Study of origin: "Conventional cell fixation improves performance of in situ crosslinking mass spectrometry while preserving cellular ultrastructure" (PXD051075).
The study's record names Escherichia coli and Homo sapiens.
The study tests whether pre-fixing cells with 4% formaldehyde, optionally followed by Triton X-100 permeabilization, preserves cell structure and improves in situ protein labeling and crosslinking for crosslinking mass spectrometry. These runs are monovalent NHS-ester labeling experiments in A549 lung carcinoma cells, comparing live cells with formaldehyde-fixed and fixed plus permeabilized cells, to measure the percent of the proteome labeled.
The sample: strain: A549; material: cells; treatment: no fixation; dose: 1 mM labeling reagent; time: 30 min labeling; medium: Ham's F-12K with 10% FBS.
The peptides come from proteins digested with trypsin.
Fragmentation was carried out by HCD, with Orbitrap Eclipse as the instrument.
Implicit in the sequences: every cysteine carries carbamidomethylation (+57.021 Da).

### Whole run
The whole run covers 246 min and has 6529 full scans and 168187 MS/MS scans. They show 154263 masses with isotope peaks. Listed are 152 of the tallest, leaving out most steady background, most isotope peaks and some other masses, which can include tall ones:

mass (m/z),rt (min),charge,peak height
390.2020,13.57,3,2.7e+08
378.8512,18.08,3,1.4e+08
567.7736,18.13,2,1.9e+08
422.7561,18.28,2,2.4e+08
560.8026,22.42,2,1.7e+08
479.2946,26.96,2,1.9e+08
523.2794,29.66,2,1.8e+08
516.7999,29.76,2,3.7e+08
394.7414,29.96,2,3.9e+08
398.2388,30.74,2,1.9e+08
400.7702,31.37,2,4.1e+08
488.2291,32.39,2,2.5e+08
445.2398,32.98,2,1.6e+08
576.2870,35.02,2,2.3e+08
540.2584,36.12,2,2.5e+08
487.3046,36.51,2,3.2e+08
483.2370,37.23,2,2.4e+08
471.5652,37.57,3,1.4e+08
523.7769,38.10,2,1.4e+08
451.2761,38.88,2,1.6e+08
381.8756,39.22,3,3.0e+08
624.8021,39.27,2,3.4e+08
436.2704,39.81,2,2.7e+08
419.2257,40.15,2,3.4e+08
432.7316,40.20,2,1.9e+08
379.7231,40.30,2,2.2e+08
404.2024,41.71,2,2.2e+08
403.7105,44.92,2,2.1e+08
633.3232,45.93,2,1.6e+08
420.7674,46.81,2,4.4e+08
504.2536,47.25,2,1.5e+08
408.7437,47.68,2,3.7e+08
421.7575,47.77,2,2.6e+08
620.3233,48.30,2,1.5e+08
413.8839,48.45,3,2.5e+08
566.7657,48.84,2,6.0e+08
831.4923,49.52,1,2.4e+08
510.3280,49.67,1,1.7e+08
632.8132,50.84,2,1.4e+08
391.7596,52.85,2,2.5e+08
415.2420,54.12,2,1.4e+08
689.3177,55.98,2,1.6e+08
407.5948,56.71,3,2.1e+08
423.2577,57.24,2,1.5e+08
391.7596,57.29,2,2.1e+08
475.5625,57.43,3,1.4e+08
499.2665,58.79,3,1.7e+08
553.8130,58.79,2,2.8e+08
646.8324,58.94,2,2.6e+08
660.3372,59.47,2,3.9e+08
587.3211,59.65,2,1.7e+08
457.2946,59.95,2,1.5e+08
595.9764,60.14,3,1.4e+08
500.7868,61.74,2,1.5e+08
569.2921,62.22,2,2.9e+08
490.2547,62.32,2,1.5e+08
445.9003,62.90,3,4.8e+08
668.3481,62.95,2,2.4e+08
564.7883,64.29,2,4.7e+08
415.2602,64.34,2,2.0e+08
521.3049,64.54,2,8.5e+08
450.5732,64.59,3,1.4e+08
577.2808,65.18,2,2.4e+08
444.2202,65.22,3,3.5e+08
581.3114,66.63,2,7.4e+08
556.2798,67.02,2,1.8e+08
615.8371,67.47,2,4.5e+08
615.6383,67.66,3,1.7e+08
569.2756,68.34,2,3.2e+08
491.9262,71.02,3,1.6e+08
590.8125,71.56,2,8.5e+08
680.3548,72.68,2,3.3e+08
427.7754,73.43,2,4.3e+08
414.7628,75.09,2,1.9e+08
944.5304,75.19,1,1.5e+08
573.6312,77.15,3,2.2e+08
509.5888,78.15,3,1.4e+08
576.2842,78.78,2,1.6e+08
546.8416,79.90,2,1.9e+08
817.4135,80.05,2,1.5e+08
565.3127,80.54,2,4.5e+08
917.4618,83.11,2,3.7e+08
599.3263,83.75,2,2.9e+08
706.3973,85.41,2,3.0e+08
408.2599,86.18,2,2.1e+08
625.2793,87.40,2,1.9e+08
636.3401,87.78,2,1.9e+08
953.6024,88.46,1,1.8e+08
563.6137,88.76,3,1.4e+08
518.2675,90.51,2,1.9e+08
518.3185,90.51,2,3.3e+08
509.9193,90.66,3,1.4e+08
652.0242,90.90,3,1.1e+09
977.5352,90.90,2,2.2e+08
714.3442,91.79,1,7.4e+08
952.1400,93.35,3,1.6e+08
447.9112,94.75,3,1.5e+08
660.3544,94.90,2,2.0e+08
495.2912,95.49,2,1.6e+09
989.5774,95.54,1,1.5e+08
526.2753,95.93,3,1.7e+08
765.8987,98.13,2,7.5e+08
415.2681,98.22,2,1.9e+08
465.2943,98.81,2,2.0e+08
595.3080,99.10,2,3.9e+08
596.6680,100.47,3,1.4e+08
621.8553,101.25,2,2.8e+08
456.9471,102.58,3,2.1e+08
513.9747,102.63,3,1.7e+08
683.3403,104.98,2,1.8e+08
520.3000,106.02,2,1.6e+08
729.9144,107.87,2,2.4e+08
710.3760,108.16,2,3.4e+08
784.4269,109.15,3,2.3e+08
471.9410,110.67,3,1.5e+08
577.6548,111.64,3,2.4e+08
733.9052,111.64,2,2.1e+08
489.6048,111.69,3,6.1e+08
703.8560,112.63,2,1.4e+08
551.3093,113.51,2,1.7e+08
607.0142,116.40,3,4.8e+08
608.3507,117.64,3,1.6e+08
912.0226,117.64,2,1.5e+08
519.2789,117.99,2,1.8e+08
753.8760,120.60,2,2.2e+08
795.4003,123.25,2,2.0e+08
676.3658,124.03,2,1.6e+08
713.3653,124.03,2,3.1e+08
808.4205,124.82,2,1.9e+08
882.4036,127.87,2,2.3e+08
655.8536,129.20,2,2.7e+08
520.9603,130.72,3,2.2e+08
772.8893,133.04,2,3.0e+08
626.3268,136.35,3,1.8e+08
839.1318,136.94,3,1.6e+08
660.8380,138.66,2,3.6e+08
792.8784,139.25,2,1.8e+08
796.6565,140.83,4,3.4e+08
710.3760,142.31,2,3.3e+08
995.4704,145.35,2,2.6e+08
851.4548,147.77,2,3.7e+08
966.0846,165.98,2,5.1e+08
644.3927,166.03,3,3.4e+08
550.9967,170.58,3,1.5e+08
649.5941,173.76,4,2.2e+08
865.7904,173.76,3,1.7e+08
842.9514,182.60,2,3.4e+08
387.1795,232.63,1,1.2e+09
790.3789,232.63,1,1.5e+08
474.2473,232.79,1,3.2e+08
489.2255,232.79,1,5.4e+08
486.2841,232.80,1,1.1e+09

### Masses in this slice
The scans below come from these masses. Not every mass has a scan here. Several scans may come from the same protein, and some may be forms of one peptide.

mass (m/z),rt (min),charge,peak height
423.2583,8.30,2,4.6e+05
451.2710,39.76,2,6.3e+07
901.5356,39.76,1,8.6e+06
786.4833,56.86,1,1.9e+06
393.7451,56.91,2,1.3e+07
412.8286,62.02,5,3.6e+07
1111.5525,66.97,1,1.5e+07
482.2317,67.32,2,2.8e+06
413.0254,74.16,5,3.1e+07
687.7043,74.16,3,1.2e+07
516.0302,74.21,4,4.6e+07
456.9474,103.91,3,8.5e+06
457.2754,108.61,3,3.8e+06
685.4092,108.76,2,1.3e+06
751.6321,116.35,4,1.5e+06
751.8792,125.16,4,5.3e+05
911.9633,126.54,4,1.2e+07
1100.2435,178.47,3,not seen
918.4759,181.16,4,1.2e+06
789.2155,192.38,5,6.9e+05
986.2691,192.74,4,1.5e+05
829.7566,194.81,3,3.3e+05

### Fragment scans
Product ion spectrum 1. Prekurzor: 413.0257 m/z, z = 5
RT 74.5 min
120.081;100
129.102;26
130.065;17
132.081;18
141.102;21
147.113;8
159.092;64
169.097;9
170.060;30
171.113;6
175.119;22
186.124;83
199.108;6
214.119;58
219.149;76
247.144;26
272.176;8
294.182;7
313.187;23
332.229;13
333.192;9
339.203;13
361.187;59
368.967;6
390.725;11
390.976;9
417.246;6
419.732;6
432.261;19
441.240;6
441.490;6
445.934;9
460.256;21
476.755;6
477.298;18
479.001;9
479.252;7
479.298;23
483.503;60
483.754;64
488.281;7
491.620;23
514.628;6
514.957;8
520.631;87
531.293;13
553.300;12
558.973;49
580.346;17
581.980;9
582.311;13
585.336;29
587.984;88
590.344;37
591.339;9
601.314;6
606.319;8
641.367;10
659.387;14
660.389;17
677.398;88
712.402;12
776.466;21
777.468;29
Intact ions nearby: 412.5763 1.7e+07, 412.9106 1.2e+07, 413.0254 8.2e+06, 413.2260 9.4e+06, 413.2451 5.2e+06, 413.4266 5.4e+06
Ranked matches:
#1 LWSN(deam)SHRPELVRPALER, 0.85
#2 LWSNSHR(cit)PELVRPALER, 0.05
Source protein: Aldo-keto reductase family 1 member C2 (AKR1C2, P52895)
Annotation, assuming the first:
587.984: y15³⁺
520.631: y13³⁺
159.092: immonium W
558.973: y14³⁺
590.344: y10²⁺
585.336: y5
491.620: y12³⁺
175.119: y1
477.298: y8²⁺
659.387: y11-H2O²⁺
445.934: y11³⁺
272.176: a2
488.281: y4
417.246: y3

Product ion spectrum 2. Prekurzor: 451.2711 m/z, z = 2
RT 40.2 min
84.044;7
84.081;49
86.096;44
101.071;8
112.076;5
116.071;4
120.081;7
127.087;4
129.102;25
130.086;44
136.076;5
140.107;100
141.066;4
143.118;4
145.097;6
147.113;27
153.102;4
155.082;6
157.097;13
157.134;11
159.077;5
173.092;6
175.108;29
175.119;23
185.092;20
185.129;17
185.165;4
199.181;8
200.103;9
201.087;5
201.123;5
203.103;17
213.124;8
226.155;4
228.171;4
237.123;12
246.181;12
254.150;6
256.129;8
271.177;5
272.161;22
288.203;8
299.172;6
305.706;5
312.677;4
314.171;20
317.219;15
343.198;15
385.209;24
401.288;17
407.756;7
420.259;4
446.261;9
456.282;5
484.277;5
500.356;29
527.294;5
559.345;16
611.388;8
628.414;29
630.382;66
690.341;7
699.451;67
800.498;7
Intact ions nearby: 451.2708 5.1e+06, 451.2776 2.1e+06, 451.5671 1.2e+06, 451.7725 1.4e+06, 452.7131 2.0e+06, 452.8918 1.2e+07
Ranked matches:
#1 SK(prop)ALEAVK, 0.90
Source protein: Aldo-keto reductase family 1 member C2 (AKR1C2, P52895)
Annotation:
630.382: y6
84.081: immonium K-NH3
86.096: immonium L/I
130.086: y1-NH3
147.113: y1
129.102: y1-H2O
385.209: internal-ALEA
272.161: b2
314.171: internal-ALE
559.345: y5
317.219: y3
343.198: b3
246.181: y2
446.261: y4
84.044: immonium E-H2O
407.756: y7²⁺
254.150: b2-H2O
456.282: b4
228.171: y2-H2O

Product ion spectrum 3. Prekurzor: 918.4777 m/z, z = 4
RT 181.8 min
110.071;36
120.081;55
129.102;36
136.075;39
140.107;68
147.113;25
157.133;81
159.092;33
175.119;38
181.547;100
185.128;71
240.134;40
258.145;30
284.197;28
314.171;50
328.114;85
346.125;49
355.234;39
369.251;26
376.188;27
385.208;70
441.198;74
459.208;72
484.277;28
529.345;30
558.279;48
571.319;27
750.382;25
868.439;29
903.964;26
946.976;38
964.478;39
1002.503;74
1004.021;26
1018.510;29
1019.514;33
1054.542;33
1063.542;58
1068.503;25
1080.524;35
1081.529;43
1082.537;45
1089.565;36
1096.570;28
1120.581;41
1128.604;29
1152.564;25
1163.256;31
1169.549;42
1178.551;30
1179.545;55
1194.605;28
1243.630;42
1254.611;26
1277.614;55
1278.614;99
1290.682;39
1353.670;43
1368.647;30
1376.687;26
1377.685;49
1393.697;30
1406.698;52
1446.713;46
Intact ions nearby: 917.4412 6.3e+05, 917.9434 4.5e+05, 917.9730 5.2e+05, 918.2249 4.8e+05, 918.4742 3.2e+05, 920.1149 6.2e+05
Ranked matches:
#1 ALEAVK(prop)LAIEAGFHHIDSAHVYNNEEQVGLAIR, 0.40
Source protein: Aldo-keto reductase family 1 member C2 (AKR1C2, P52895), if the peptide is right
Annotation:
157.133: a2
185.128: b2
385.208: b4
120.081: immonium F
314.171: b3
136.075: immonium Y
355.234: internal-AVK(prop)
175.119: y1
110.071: immonium H
1393.697: b25²⁺
529.345: y5
1128.604: y10
484.277: b5
369.251: internal-K(prop)LA

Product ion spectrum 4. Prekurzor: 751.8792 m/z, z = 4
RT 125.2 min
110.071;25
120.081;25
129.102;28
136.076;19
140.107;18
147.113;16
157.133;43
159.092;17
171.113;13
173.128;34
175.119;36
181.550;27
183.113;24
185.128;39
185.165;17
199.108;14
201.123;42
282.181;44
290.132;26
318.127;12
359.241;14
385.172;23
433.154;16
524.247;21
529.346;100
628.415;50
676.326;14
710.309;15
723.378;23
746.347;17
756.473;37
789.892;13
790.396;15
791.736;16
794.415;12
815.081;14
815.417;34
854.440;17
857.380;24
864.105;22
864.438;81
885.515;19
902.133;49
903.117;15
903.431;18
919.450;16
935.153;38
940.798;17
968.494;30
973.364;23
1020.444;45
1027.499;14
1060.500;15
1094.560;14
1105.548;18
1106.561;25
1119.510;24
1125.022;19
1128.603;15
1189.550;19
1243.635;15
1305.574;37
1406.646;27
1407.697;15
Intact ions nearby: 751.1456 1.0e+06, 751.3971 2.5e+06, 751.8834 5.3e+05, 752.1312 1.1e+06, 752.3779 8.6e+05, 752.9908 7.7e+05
Ranked matches:
#1 LAIEAGFHHIDSAHVYN(deam)NEEQVGLAIR, 0.80
Source protein: Aldo-keto reductase family 1 member C2 (AKR1C2, P52895), if the peptide is right
Annotation:
529.346: y5
628.415: y6
157.133: a2
185.128: b2
756.473: y7
175.119: y1
120.081: immonium F
110.071: immonium H
136.076: immonium Y
1125.022: b20²⁺
885.515: y8
940.798: y25³⁺
1243.635: y11
1060.500: b19²⁺
1128.603: y10
359.241: y3

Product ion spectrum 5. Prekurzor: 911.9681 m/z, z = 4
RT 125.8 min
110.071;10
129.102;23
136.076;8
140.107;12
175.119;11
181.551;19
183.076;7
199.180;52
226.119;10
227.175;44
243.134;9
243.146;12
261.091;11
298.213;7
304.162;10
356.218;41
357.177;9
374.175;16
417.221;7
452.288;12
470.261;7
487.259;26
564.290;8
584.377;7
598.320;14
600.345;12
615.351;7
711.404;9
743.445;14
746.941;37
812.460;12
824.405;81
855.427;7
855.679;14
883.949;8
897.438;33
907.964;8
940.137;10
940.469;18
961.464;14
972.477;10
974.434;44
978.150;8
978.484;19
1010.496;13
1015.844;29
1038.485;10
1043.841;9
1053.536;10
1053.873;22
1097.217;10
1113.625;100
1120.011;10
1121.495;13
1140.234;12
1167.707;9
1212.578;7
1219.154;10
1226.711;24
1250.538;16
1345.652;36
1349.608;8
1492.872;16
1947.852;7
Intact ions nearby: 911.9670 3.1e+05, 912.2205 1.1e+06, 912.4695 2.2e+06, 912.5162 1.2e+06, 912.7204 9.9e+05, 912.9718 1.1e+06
Ranked matches:
#1 LLEMILNKPGLK(prop)YKPVCNQVECHPYFNQR, 0.80
Source protein: Aldo-keto reductase family 1 member C2 (AKR1C2, P52895), if the peptide is right
Annotation:
824.405: y6
199.180: a2
974.434: y15²⁺
227.175: b2
356.218: b3
1345.652: y21²⁺
897.438: y21³⁺
1015.844: y24³⁺
487.259: b4
1053.873: y25³⁺ iso1
978.484: y23³⁺ iso1
940.469: y22³⁺ iso1
1250.538: y9
374.175: internal-LEM
743.445: internal-PGLK(prop)YK
855.679: y27⁴⁺ iso1
961.464: y7
1121.495: y8
1140.234: y27³⁺
452.288: internal-PGLK(prop)
600.345: b5
243.146: internal-NK
261.091: internal-EM
175.119: y1
1097.217: y26³⁺
1053.536: y25³⁺
110.071: immonium H
1038.485: y16²⁺
940.137: y22³⁺
1120.011: y17²⁺
243.134: internal-LE
357.177: internal-QVE
564.290: y4
978.150: y23³⁺
136.076: immonium Y
1349.608: y10
1947.852: y15
298.213: internal-LK(prop)
615.351: internal-PGLK(prop)Y
855.427: y27⁴⁺
417.221: y3

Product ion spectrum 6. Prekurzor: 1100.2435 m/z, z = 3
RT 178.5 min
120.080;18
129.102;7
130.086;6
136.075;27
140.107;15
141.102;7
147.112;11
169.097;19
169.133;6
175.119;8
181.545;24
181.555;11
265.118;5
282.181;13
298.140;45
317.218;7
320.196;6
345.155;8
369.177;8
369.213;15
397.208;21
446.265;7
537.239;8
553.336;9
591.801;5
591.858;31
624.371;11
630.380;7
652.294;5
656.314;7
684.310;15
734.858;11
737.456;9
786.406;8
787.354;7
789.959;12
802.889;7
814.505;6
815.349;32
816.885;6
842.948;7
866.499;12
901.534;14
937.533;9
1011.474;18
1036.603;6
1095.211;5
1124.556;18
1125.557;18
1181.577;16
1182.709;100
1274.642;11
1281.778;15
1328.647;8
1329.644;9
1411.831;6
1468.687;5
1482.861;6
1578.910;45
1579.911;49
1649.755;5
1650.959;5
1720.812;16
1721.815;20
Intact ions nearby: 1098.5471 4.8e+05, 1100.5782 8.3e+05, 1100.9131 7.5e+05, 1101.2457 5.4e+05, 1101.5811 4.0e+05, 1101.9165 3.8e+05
Relative to scan 2, this peptide measures about 2397.18 Da heavier. Recurring here: that scan's y1, y3, y4 and y6.
Ranked matches:
#1 LNDGHFMPVLGFGTYAPAEVPK(prop)SK(prop)ALEAVK, 0.90
Source protein: Aldo-keto reductase family 1 member C2 (AKR1C2, P52895)
Annotation:
1182.709: y10
1579.911: y14 iso1
1578.910: y14
298.140: internal-PAE
815.349: b7
591.858: y10²⁺
136.075: immonium Y
397.208: internal-PAEV
1721.815: b16 iso1
169.097: internal-AP
1125.557: b10 iso1
1124.556: b10
120.080: immonium F
1011.474: b9
1181.577: b11
1720.812: b16
369.213: internal-PK(prop)S
684.310: b6
1281.778: y11
901.534: y8
282.181: internal-PK(prop)
789.959: y14²⁺
147.112: y1
624.371: internal-PK(prop)SK(prop)A
734.858: b14-H2O²⁺
737.456: internal-PK(prop)SK(prop)AL
1329.644: b12 iso1
553.336: internal-PK(prop)SK(prop)
537.239: b5
369.177: internal-APAE
1328.647: b12
656.314: b12-NH3²⁺
630.380: y6
129.102: y1-H2O
317.218: y3
787.354: a7
446.265: y4
141.102: internal-AP-CO
130.086: y1-NH3
816.885: b15-NH3²⁺
814.505: y7
265.118: internal-TY

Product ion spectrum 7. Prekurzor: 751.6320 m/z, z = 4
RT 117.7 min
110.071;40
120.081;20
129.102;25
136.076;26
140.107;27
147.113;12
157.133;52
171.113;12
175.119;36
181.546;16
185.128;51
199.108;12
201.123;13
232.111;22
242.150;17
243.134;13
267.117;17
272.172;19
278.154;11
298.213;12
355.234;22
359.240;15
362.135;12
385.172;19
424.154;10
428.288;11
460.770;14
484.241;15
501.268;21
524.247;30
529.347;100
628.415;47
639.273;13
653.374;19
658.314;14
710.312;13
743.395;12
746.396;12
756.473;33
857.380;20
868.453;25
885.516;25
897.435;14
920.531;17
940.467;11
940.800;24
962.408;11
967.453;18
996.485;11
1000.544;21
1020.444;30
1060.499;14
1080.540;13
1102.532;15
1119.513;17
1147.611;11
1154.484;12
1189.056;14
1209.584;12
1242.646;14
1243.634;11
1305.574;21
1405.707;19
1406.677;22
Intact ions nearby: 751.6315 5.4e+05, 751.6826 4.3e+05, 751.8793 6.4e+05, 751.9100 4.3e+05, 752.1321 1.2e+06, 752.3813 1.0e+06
Ranked matches:
#1 LAIEAGFHHIDSAHVYNNEEQVGLAIR, 0.90
Source protein: Aldo-keto reductase family 1 member C2 (AKR1C2, P52895)
Annotation:
529.347: y5
157.133: a2
185.128: b2
628.415: y6
110.071: immonium H
175.119: y1
756.473: y7
136.076: immonium Y
885.516: y8
940.800: y25³⁺ iso1
355.234: internal-GLAI
1406.677: b26-NH3²⁺
120.081: immonium F
1405.707: y12
242.150: internal-GLA
359.240: y3
1242.646: y11
243.134: internal-IE
298.213: b3
171.113: internal-GL
940.467: y25³⁺

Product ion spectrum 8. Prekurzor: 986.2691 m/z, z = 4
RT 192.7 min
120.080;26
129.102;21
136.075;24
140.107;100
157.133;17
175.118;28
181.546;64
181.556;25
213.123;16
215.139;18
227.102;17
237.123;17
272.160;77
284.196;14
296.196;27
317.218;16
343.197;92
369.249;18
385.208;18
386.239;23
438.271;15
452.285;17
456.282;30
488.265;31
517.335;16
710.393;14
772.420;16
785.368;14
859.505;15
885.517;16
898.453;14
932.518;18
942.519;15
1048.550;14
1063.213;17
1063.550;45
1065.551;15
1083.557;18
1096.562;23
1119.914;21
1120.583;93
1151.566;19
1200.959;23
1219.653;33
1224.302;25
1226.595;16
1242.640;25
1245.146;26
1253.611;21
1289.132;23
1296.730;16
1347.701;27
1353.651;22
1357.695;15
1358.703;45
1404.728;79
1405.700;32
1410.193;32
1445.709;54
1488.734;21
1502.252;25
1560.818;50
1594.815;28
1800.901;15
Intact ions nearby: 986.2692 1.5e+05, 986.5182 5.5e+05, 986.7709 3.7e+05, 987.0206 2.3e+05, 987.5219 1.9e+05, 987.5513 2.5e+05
Relative to scan 2, the neutral mass is about 3040.52 Da heavier. The peaks in common include that scan's b2, b3 and b4.
Ranked matches:
#1 SK(prop)ALEAVK(prop)LAIEAGFHHIDSAHVYNNEEQVGLAIR, 0.90
Source protein: Aldo-keto reductase family 1 member C2 (AKR1C2, P52895)
Annotation:
343.197: b3
272.160: b2
1445.709: y26²⁺
1063.550: y28³⁺ iso1
1219.653: b22²⁺
1405.700: y12
1410.193: y25²⁺
456.282: b4
175.118: y1
120.080: immonium F
1502.252: y27²⁺
1242.640: y11
1224.302: y33³⁺
136.075: immonium Y
1289.132: y23²⁺
1353.651: y24²⁺
1253.611: y22²⁺
1119.914: y30³⁺
1151.566: y20²⁺
385.208: internal-ALEA
369.249: internal-K(prop)AL
1063.213: y28³⁺
885.517: y8
438.271: b4-H2O

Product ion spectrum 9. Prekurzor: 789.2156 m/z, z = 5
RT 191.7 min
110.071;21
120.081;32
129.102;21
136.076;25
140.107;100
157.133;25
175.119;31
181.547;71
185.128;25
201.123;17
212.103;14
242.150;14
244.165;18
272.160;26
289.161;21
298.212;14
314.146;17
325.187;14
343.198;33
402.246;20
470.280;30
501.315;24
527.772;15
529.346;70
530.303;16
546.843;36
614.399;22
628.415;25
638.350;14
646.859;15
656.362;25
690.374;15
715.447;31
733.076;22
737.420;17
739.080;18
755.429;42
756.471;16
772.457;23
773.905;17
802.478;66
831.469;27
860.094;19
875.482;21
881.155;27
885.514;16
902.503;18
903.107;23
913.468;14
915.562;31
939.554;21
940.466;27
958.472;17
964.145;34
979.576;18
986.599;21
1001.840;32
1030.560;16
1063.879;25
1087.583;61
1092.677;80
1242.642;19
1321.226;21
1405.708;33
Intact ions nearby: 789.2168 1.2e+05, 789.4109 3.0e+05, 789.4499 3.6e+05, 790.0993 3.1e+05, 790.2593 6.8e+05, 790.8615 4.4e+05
Ranked matches:
#1 SK(prop)ALEAVK(prop)LAIEAGFHHIDSAHVYNNEEQVGLAIR, 0.35
Source protein: Aldo-keto reductase family 1 member C2 (AKR1C2, P52895), if the peptide is right
Annotation:
529.346: y5
755.429: b7
964.145: y26³⁺
1405.708: y12
343.198: b3
120.081: immonium F
1001.840: y27³⁺
175.119: y1
470.280: b8²⁺
940.466: y25³⁺
272.160: b2
628.415: y6
656.362: b6
136.076: immonium Y
939.554: b8
110.071: immonium H
1242.642: y11
244.165: a2
737.420: b7-H2O
885.514: y8
756.471: y7
325.187: b3-H2O
298.212: internal-LAI
242.150: internal-GLA
638.350: b6-H2O

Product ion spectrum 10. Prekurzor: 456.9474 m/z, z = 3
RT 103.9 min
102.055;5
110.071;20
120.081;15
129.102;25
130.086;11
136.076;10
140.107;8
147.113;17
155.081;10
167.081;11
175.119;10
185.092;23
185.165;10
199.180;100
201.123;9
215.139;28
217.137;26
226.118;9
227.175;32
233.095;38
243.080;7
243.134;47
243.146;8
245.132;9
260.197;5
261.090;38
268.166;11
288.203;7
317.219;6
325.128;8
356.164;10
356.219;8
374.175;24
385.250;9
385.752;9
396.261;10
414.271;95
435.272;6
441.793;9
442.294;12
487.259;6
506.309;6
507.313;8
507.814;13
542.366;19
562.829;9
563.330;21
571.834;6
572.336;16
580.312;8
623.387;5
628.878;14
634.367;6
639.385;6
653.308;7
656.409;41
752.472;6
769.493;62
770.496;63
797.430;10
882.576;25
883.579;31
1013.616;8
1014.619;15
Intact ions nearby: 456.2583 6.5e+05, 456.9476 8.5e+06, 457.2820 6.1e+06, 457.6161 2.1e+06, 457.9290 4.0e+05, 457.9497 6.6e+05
Ranked matches:
#1 LLEMILNKPGLK, 0.99
Source protein: Aldo-keto reductase family 1 member C2 (AKR1C2, P52895)
Annotation:
199.180: a2
414.271: y4
769.493: y7
243.134: internal-LE
656.409: y6
233.095: internal-EM-CO
261.090: internal-EM
227.175: b2
215.139: internal-LE-CO
217.137: internal-MI-CO
882.576: y8
129.102: y1-H2O
374.175: internal-LEM
542.366: y5
147.113: y1
268.166: internal-PGL
130.086: y1-NH3
356.164: internal-LEM-H2O
396.261: y4-H2O
155.081: internal-PG
441.793: y8²⁺
562.829: y10-H2O²⁺
385.250: y7²⁺
245.132: internal-MI
507.313: y9²⁺
356.219: b3
243.146: internal-NK
1013.616: y9
243.080: internal-EM-H2O
639.385: y6-NH3
571.834: y10²⁺
752.472: y7-NH3
317.219: y3
487.259: b4
102.055: immonium E
260.197: y2

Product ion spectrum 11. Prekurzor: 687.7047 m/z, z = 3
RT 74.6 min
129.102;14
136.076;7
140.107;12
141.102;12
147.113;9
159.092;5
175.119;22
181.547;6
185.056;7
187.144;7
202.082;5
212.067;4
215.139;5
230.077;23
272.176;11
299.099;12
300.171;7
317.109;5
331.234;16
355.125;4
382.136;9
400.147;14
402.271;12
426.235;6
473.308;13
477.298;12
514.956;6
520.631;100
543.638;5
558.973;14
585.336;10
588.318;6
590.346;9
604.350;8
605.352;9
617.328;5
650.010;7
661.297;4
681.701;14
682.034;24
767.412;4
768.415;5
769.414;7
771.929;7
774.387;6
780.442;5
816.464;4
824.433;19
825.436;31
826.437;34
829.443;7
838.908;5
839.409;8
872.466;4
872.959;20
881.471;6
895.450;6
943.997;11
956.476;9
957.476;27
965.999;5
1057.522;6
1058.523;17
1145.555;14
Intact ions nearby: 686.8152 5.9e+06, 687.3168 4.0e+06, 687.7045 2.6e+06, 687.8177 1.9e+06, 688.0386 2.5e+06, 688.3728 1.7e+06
Same neutral mass as scan 1, at another charge and at about the same time. Recurring here: scan 1's y1, y5, y8²⁺, y10²⁺ and y14³⁺.
Ranked matches:
#1 LWSN(deam)SHRPELVRPALER, 0.80
Source protein: Aldo-keto reductase family 1 member C2 (AKR1C2, P52895), if the peptide is right
Annotation:
682.034: parent-NH3³⁺
175.119: y1
872.959: y15-NH3²⁺
558.973: y14³⁺
681.701: parent-H2O³⁺
477.298: y8²⁺
272.176: a2
943.997: b16²⁺
585.336: y5
590.346: y10²⁺
829.443: y14-NH3²⁺
771.929: y13-NH3²⁺
650.010: y16³⁺
300.171: b2
881.471: y15²⁺
780.442: y13²⁺
159.092: immonium W
965.999: y16-NH3²⁺
872.466: y15-H2O²⁺

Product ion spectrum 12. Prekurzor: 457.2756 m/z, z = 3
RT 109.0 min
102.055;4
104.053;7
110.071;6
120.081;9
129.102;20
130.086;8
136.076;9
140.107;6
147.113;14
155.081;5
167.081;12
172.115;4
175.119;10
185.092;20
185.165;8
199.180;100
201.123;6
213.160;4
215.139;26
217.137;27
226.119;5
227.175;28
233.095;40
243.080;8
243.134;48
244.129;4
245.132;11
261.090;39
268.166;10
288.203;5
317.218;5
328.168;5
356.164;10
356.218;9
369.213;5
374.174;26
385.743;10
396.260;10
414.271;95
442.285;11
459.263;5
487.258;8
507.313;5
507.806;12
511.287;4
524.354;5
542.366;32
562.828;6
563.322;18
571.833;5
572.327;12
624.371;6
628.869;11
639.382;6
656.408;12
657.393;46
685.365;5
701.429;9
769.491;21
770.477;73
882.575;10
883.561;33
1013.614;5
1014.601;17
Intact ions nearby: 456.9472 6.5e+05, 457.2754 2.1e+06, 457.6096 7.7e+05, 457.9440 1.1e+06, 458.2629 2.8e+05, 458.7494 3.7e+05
Against scan 10, this peptide measures about 0.98 Da heavier. The peaks in common include that scan's b2, b3, b4, y1, y3, y4 and y5. Shifted by that mass, divided by the ion's charge: that scan's y6 to 657.393, y7 to 770.477, y7²⁺ to 385.743, y8 to 883.561, y8²⁺ to 442.285.
Ranked matches:
#1 LLEMILN(deam)KPGLK, 0.98
Source protein: Aldo-keto reductase family 1 member C2 (AKR1C2, P52895)
Annotation:
199.180: a2
414.271: y4
770.477: y7
243.134: internal-LE
657.393: y6
233.095: internal-EM-CO
261.090: internal-EM
883.561: y8
542.366: y5
227.175: b2
217.137: internal-MI-CO
215.139: internal-LE-CO
374.174: internal-LEM
129.102: y1-H2O
563.322: y10-H2O²⁺
1014.601: y9
147.113: y1
507.806: y9²⁺
572.327: y10²⁺
628.869: y11²⁺
442.285: y8²⁺
245.132: internal-MI
356.164: internal-LEM-H2O
268.166: internal-PGL
385.743: y7²⁺
396.260: y4-H2O
356.218: b3
487.258: b4
243.080: internal-EM-H2O
130.086: y1-NH3
104.053: immonium M
155.081: internal-PG
317.218: y3
459.263: a4
244.129: internal-N(deam)K
102.055: immonium E

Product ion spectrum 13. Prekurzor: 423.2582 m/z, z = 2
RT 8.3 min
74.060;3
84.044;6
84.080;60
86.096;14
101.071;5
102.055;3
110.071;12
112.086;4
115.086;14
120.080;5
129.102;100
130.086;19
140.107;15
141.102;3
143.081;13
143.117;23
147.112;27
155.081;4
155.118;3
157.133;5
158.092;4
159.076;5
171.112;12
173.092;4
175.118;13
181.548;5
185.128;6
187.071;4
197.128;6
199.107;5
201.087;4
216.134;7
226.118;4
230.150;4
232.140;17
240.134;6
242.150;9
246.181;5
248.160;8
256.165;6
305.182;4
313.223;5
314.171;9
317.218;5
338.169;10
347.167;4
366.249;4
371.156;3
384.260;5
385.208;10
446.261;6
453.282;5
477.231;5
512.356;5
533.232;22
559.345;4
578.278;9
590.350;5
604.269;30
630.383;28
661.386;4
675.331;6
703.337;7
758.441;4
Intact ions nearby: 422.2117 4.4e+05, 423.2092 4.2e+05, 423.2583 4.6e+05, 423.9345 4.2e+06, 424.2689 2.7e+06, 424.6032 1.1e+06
Compared with scan 2, this peptide measures about 56.03 Da lighter. Recurring here: that scan's y1, y2, y3, y4, y5 and y6. Moved by the same mass: that scan's b2 to 216.134.
Ranked matches:
#1 SKALEAVK, 0.99
Source protein: Aldo-keto reductase family 1 member C2 (AKR1C2, P52895)
Annotation:
129.102: y1-H2O
84.080: immonium K-NH3
630.383: y6
147.112: y1
130.086: y1-NH3
86.096: immonium L/I
216.134: b2
84.044: immonium E-H2O
446.261: y4
246.181: y2
199.107: b2-NH3
317.218: y3
559.345: y5
102.055: immonium E
Probably mixed in: AAVAGEDGR (2+, m/z 423.21): b2 143.081, y1 175.118, y2 232.140, b3 242.150, y3 347.167, y5 533.232, y6 604.269, y7 703.337

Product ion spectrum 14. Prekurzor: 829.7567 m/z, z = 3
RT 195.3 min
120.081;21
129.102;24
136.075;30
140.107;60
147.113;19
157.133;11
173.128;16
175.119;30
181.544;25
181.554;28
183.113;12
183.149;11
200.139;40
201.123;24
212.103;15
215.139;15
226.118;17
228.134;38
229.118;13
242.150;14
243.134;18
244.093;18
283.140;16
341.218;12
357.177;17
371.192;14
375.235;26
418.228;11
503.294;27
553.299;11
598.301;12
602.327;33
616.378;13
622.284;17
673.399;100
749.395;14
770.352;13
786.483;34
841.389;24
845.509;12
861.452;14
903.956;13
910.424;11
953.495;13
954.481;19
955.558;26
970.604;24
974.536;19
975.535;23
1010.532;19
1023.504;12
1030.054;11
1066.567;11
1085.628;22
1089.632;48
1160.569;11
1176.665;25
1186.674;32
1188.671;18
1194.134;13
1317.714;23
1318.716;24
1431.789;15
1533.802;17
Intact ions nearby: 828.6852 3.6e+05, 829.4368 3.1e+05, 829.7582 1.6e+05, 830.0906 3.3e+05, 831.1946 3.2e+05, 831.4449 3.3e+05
Ranked matches:
#1 QDLPNAMAISEMTDK(prop)LGLQSLR, 0.90
Source protein: ADP-ribosylation factor 4 (ARF4, P18085)
Annotation:
673.399: y6
786.483: y7
1186.674: y10
175.119: y1
503.294: y4
375.235: y3
970.604: y8
1318.716: y11 iso1
841.389: b8
1317.714: y11
1085.628: y9
954.481: b9
244.093: b2
622.284: b6-NH3
357.177: b3
1533.802: y13
283.140: internal-PNA
616.378: y5
770.352: b7
1023.504: b10-H2O
598.301: internal-PNAMAI

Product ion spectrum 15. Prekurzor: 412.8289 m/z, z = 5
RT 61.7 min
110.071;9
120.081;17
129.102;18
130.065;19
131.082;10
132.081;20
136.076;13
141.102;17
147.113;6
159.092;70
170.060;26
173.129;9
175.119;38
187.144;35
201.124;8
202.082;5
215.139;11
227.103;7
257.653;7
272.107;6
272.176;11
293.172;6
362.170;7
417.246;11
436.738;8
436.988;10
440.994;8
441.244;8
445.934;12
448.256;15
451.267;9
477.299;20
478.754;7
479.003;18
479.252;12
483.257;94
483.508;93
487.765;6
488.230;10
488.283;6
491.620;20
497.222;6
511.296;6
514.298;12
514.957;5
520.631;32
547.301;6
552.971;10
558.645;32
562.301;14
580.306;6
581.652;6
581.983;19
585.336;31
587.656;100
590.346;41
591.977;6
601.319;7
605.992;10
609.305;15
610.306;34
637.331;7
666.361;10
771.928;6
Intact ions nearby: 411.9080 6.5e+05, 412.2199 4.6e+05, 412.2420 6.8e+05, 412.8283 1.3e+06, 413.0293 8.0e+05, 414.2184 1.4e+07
Relative to scan 1, the neutral mass is about 0.98 Da lighter. The peaks in common include scan 1's y3, y4, y5, y8²⁺, y10²⁺, y11³⁺, y12³⁺ and y13³⁺. Shifted by that mass, divided by the ion's charge: that scan's y14³⁺ to 558.645, y15³⁺ to 587.656.
Ranked matches:
#1 LWSNSHRPELVRPALER, 0.99
Source protein: Aldo-keto reductase family 1 member C2 (AKR1C2, P52895)
Annotation:
587.656: y15³⁺
159.092: immonium W
590.346: y10²⁺
175.119: y1
558.645: y14³⁺
520.631: y13³⁺
585.336: y5
477.299: y8²⁺
491.620: y12³⁺
445.934: y11³⁺
272.176: a2
417.246: y3
110.071: immonium H
488.283: y4
293.172: y5²⁺
771.928: y13-NH3²⁺

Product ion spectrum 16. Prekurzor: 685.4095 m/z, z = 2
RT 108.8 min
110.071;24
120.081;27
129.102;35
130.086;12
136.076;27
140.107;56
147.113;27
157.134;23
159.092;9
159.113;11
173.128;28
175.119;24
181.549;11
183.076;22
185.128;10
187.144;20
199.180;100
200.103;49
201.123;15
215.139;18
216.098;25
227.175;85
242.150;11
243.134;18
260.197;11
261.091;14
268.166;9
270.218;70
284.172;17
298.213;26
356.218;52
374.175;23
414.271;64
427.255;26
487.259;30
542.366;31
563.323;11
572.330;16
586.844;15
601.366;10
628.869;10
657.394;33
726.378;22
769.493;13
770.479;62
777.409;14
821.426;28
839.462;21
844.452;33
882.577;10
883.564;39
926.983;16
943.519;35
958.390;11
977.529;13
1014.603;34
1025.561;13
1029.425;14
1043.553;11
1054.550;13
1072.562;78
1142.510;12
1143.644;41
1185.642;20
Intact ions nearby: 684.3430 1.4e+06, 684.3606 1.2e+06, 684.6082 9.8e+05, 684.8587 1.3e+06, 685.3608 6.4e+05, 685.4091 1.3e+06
Same neutral mass as scan 12, at another charge and at about the same time. The peaks in common include that scan's y4, y5, y6, y7, y8, y9, y10²⁺ and y11²⁺.
Ranked matches:
#1 LLEMILN(deam)KPGLK, 0.99
Source protein: Aldo-keto reductase family 1 member C2 (AKR1C2, P52895)
Annotation:
199.180: a2
227.175: b2
414.271: y4
770.479: y7
356.218: b3
1143.644: y10
883.564: y8
129.102: y1-H2O
1014.603: y9
657.394: y6
542.366: y5
487.259: b4
147.113: y1
374.175: internal-LEM
572.330: y10²⁺
130.086: y1-NH3
563.323: y10-H2O²⁺
260.197: y2
628.869: y11²⁺
268.166: internal-PGL

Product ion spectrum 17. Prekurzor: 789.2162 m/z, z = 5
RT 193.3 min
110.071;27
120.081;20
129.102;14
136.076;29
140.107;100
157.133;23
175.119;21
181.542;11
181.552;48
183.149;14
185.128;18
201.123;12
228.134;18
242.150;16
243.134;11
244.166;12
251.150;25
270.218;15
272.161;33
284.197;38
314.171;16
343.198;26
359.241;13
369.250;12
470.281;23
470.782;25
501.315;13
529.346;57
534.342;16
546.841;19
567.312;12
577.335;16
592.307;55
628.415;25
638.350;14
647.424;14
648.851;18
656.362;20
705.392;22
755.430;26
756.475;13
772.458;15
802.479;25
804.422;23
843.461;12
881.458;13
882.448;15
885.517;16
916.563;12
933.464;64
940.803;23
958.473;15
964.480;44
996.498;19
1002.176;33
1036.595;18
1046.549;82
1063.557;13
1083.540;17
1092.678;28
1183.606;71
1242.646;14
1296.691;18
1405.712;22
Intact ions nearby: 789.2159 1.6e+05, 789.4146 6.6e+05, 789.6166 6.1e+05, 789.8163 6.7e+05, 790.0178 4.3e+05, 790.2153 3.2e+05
Ranked matches:
#1 SK(prop)ALEAVK(prop)LAIEAGFHHIDSAHVYNNEEQVGLAIR, 0.40
Source protein: Aldo-keto reductase family 1 member C2 (AKR1C2, P52895), if the peptide is right
Annotation:
529.346: y5
272.161: b2
136.076: immonium Y
110.071: immonium H
343.198: b3
755.430: b7
628.415: y6
470.782: b8²⁺ iso1
470.281: b8²⁺
1405.712: y12
175.119: y1
120.081: immonium F
656.362: b6
314.171: internal-ALE
242.150: internal-GLA
885.517: y8
1242.646: y11
638.350: b6-H2O
756.475: y7
359.241: y3
369.250: internal-K(prop)AL
244.166: a2
567.312: b5-H2O

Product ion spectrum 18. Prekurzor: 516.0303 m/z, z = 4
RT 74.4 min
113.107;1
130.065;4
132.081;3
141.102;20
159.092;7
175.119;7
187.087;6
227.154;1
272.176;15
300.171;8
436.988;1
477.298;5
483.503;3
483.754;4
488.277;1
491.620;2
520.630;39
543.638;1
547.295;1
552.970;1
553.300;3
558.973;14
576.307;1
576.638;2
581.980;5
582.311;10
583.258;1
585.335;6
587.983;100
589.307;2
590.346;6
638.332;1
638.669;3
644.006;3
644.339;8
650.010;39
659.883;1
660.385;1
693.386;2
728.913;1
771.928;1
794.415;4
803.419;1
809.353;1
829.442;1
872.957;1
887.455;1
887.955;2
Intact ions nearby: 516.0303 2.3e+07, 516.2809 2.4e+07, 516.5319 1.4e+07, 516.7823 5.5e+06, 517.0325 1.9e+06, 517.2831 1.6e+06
The same neutral mass as scan 1, at another charge and at about the same time. Shared peaks include scan 1's y4, y5, y8²⁺, y10²⁺, y12³⁺, y13³⁺, y14³⁺ and y15³⁺.
Ranked matches:
#1 LWSN(deam)SHRPELVRPALER, 0.85
Source protein: Aldo-keto reductase family 1 member C2 (AKR1C2, P52895)
Annotation:
587.983: y15³⁺
520.630: y13³⁺
650.010: y16³⁺
272.176: a2
558.973: y14³⁺
300.171: b2
159.092: immonium W
175.119: y1
585.335: y5
590.346: y10²⁺
477.298: y8²⁺
491.620: y12³⁺
660.385: y11-NH3²⁺ iso1
771.928: y13-NH3²⁺
659.883: y11-NH3²⁺
488.277: y4
872.957: y15-NH3²⁺
829.442: y14-NH3²⁺

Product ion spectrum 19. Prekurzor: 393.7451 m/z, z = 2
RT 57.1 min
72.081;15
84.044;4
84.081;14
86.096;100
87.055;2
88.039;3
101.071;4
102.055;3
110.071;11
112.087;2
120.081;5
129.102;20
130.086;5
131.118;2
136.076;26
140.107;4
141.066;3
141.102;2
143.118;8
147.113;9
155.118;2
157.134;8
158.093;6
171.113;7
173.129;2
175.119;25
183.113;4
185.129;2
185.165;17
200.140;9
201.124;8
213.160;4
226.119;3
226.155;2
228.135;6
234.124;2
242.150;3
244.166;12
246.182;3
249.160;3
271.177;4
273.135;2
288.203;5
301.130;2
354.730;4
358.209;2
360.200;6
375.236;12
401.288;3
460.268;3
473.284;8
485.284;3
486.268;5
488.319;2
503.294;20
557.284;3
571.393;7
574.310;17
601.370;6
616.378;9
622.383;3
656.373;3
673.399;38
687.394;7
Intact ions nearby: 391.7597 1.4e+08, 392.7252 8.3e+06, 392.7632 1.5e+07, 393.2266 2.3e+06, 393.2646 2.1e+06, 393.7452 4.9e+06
Relative to scan 14, the neutral mass is about 1700.77 Da lighter. The peaks in common include that scan's y1, y3, y4, y5 and y6.
Ranked matches:
#1 LGLQSLR, 0.99
Source protein: ADP-ribosylation factor 4 (ARF4, P18085)
Annotation:
86.096: immonium L/I
673.399: y6
175.119: y1
503.294: y4
375.236: y3
616.378: y5
201.124: internal-SL
143.118: a2
171.113: b2
158.093: y1-NH3
486.268: y4-NH3
288.203: y2
101.071: immonium Q
271.177: y2-NH3
183.113: internal-SL-H2O
84.044: immonium Q-NH3
485.284: y4-H2O
242.150: internal-LQ
656.373: y6-NH3
112.087: immonium R-NH3
173.129: internal-SL-CO
358.209: y3-NH3

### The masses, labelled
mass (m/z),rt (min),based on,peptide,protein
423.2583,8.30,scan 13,SKALEAVK,AKR1C2
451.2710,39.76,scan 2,SK(prop)ALEAVK,AKR1C2
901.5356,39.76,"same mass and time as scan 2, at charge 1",SK(prop)ALEAVK,AKR1C2
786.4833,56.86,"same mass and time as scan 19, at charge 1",LGLQSLR,ARF4
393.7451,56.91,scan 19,LGLQSLR,ARF4
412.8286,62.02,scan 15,LWSNSHRPELVRPALER,AKR1C2
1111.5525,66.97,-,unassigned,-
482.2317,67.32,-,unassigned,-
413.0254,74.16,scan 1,LWSN(deam)SHRPELVRPALER (site uncertain),AKR1C2
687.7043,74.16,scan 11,LWSN(deam)SHRPELVRPALER (uncertain),"AKR1C2, if the peptide is right"
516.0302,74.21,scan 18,LWSN(deam)SHRPELVRPALER,AKR1C2
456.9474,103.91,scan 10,LLEMILNKPGLK,AKR1C2
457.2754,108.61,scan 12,LLEMILN(deam)KPGLK,AKR1C2
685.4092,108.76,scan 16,LLEMILN(deam)KPGLK,AKR1C2
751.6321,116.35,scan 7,LAIEAGFHHIDSAHVYNNEEQVGLAIR,AKR1C2
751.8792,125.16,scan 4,LAIEAGFHHIDSAHVYN(deam)NEEQVGLAIR (uncertain),"AKR1C2, if the peptide is right"
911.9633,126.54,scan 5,LLEMILNKPGLK(prop)YKPVCNQVECHPYFNQR (uncertain),"AKR1C2, if the peptide is right"
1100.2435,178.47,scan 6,LNDGHFMPVLGFGTYAPAEVPK(prop)SK(prop)ALEAVK,AKR1C2
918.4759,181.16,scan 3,ALEAVK(prop)LAIEAGFHHIDSAHVYNNEEQVGLAIR (only a guess),"AKR1C2, if the peptide is right"
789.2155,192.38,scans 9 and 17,SK(prop)ALEAVK(prop)LAIEAGFHHIDSAHVYNNEEQVGLAIR (only a guess),"AKR1C2, if the peptide is right"
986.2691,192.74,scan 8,SK(prop)ALEAVK(prop)LAIEAGFHHIDSAHVYNNEEQVGLAIR,AKR1C2
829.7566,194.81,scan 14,QDLPNAMAISEMTDK(prop)LGLQSLR,ARF4

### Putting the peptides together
- Scans 1, 2, 6, 7, 8, 10, 12, 13, 15, 16 and 18: 6 peptides of Aldo-keto reductase family 1 member C2 (AKR1C2, P52895). These scans cover residues 10-66, 85-101 and 172-183 of its 323 residues. Scans 3, 4, 5, 9, 11 and 17 may belong here too.
- Scans 14 and 19: 2 peptides of ADP-ribosylation factor 4 (ARF4, P18085). These scans cover residues 128-149 of its 180 residues.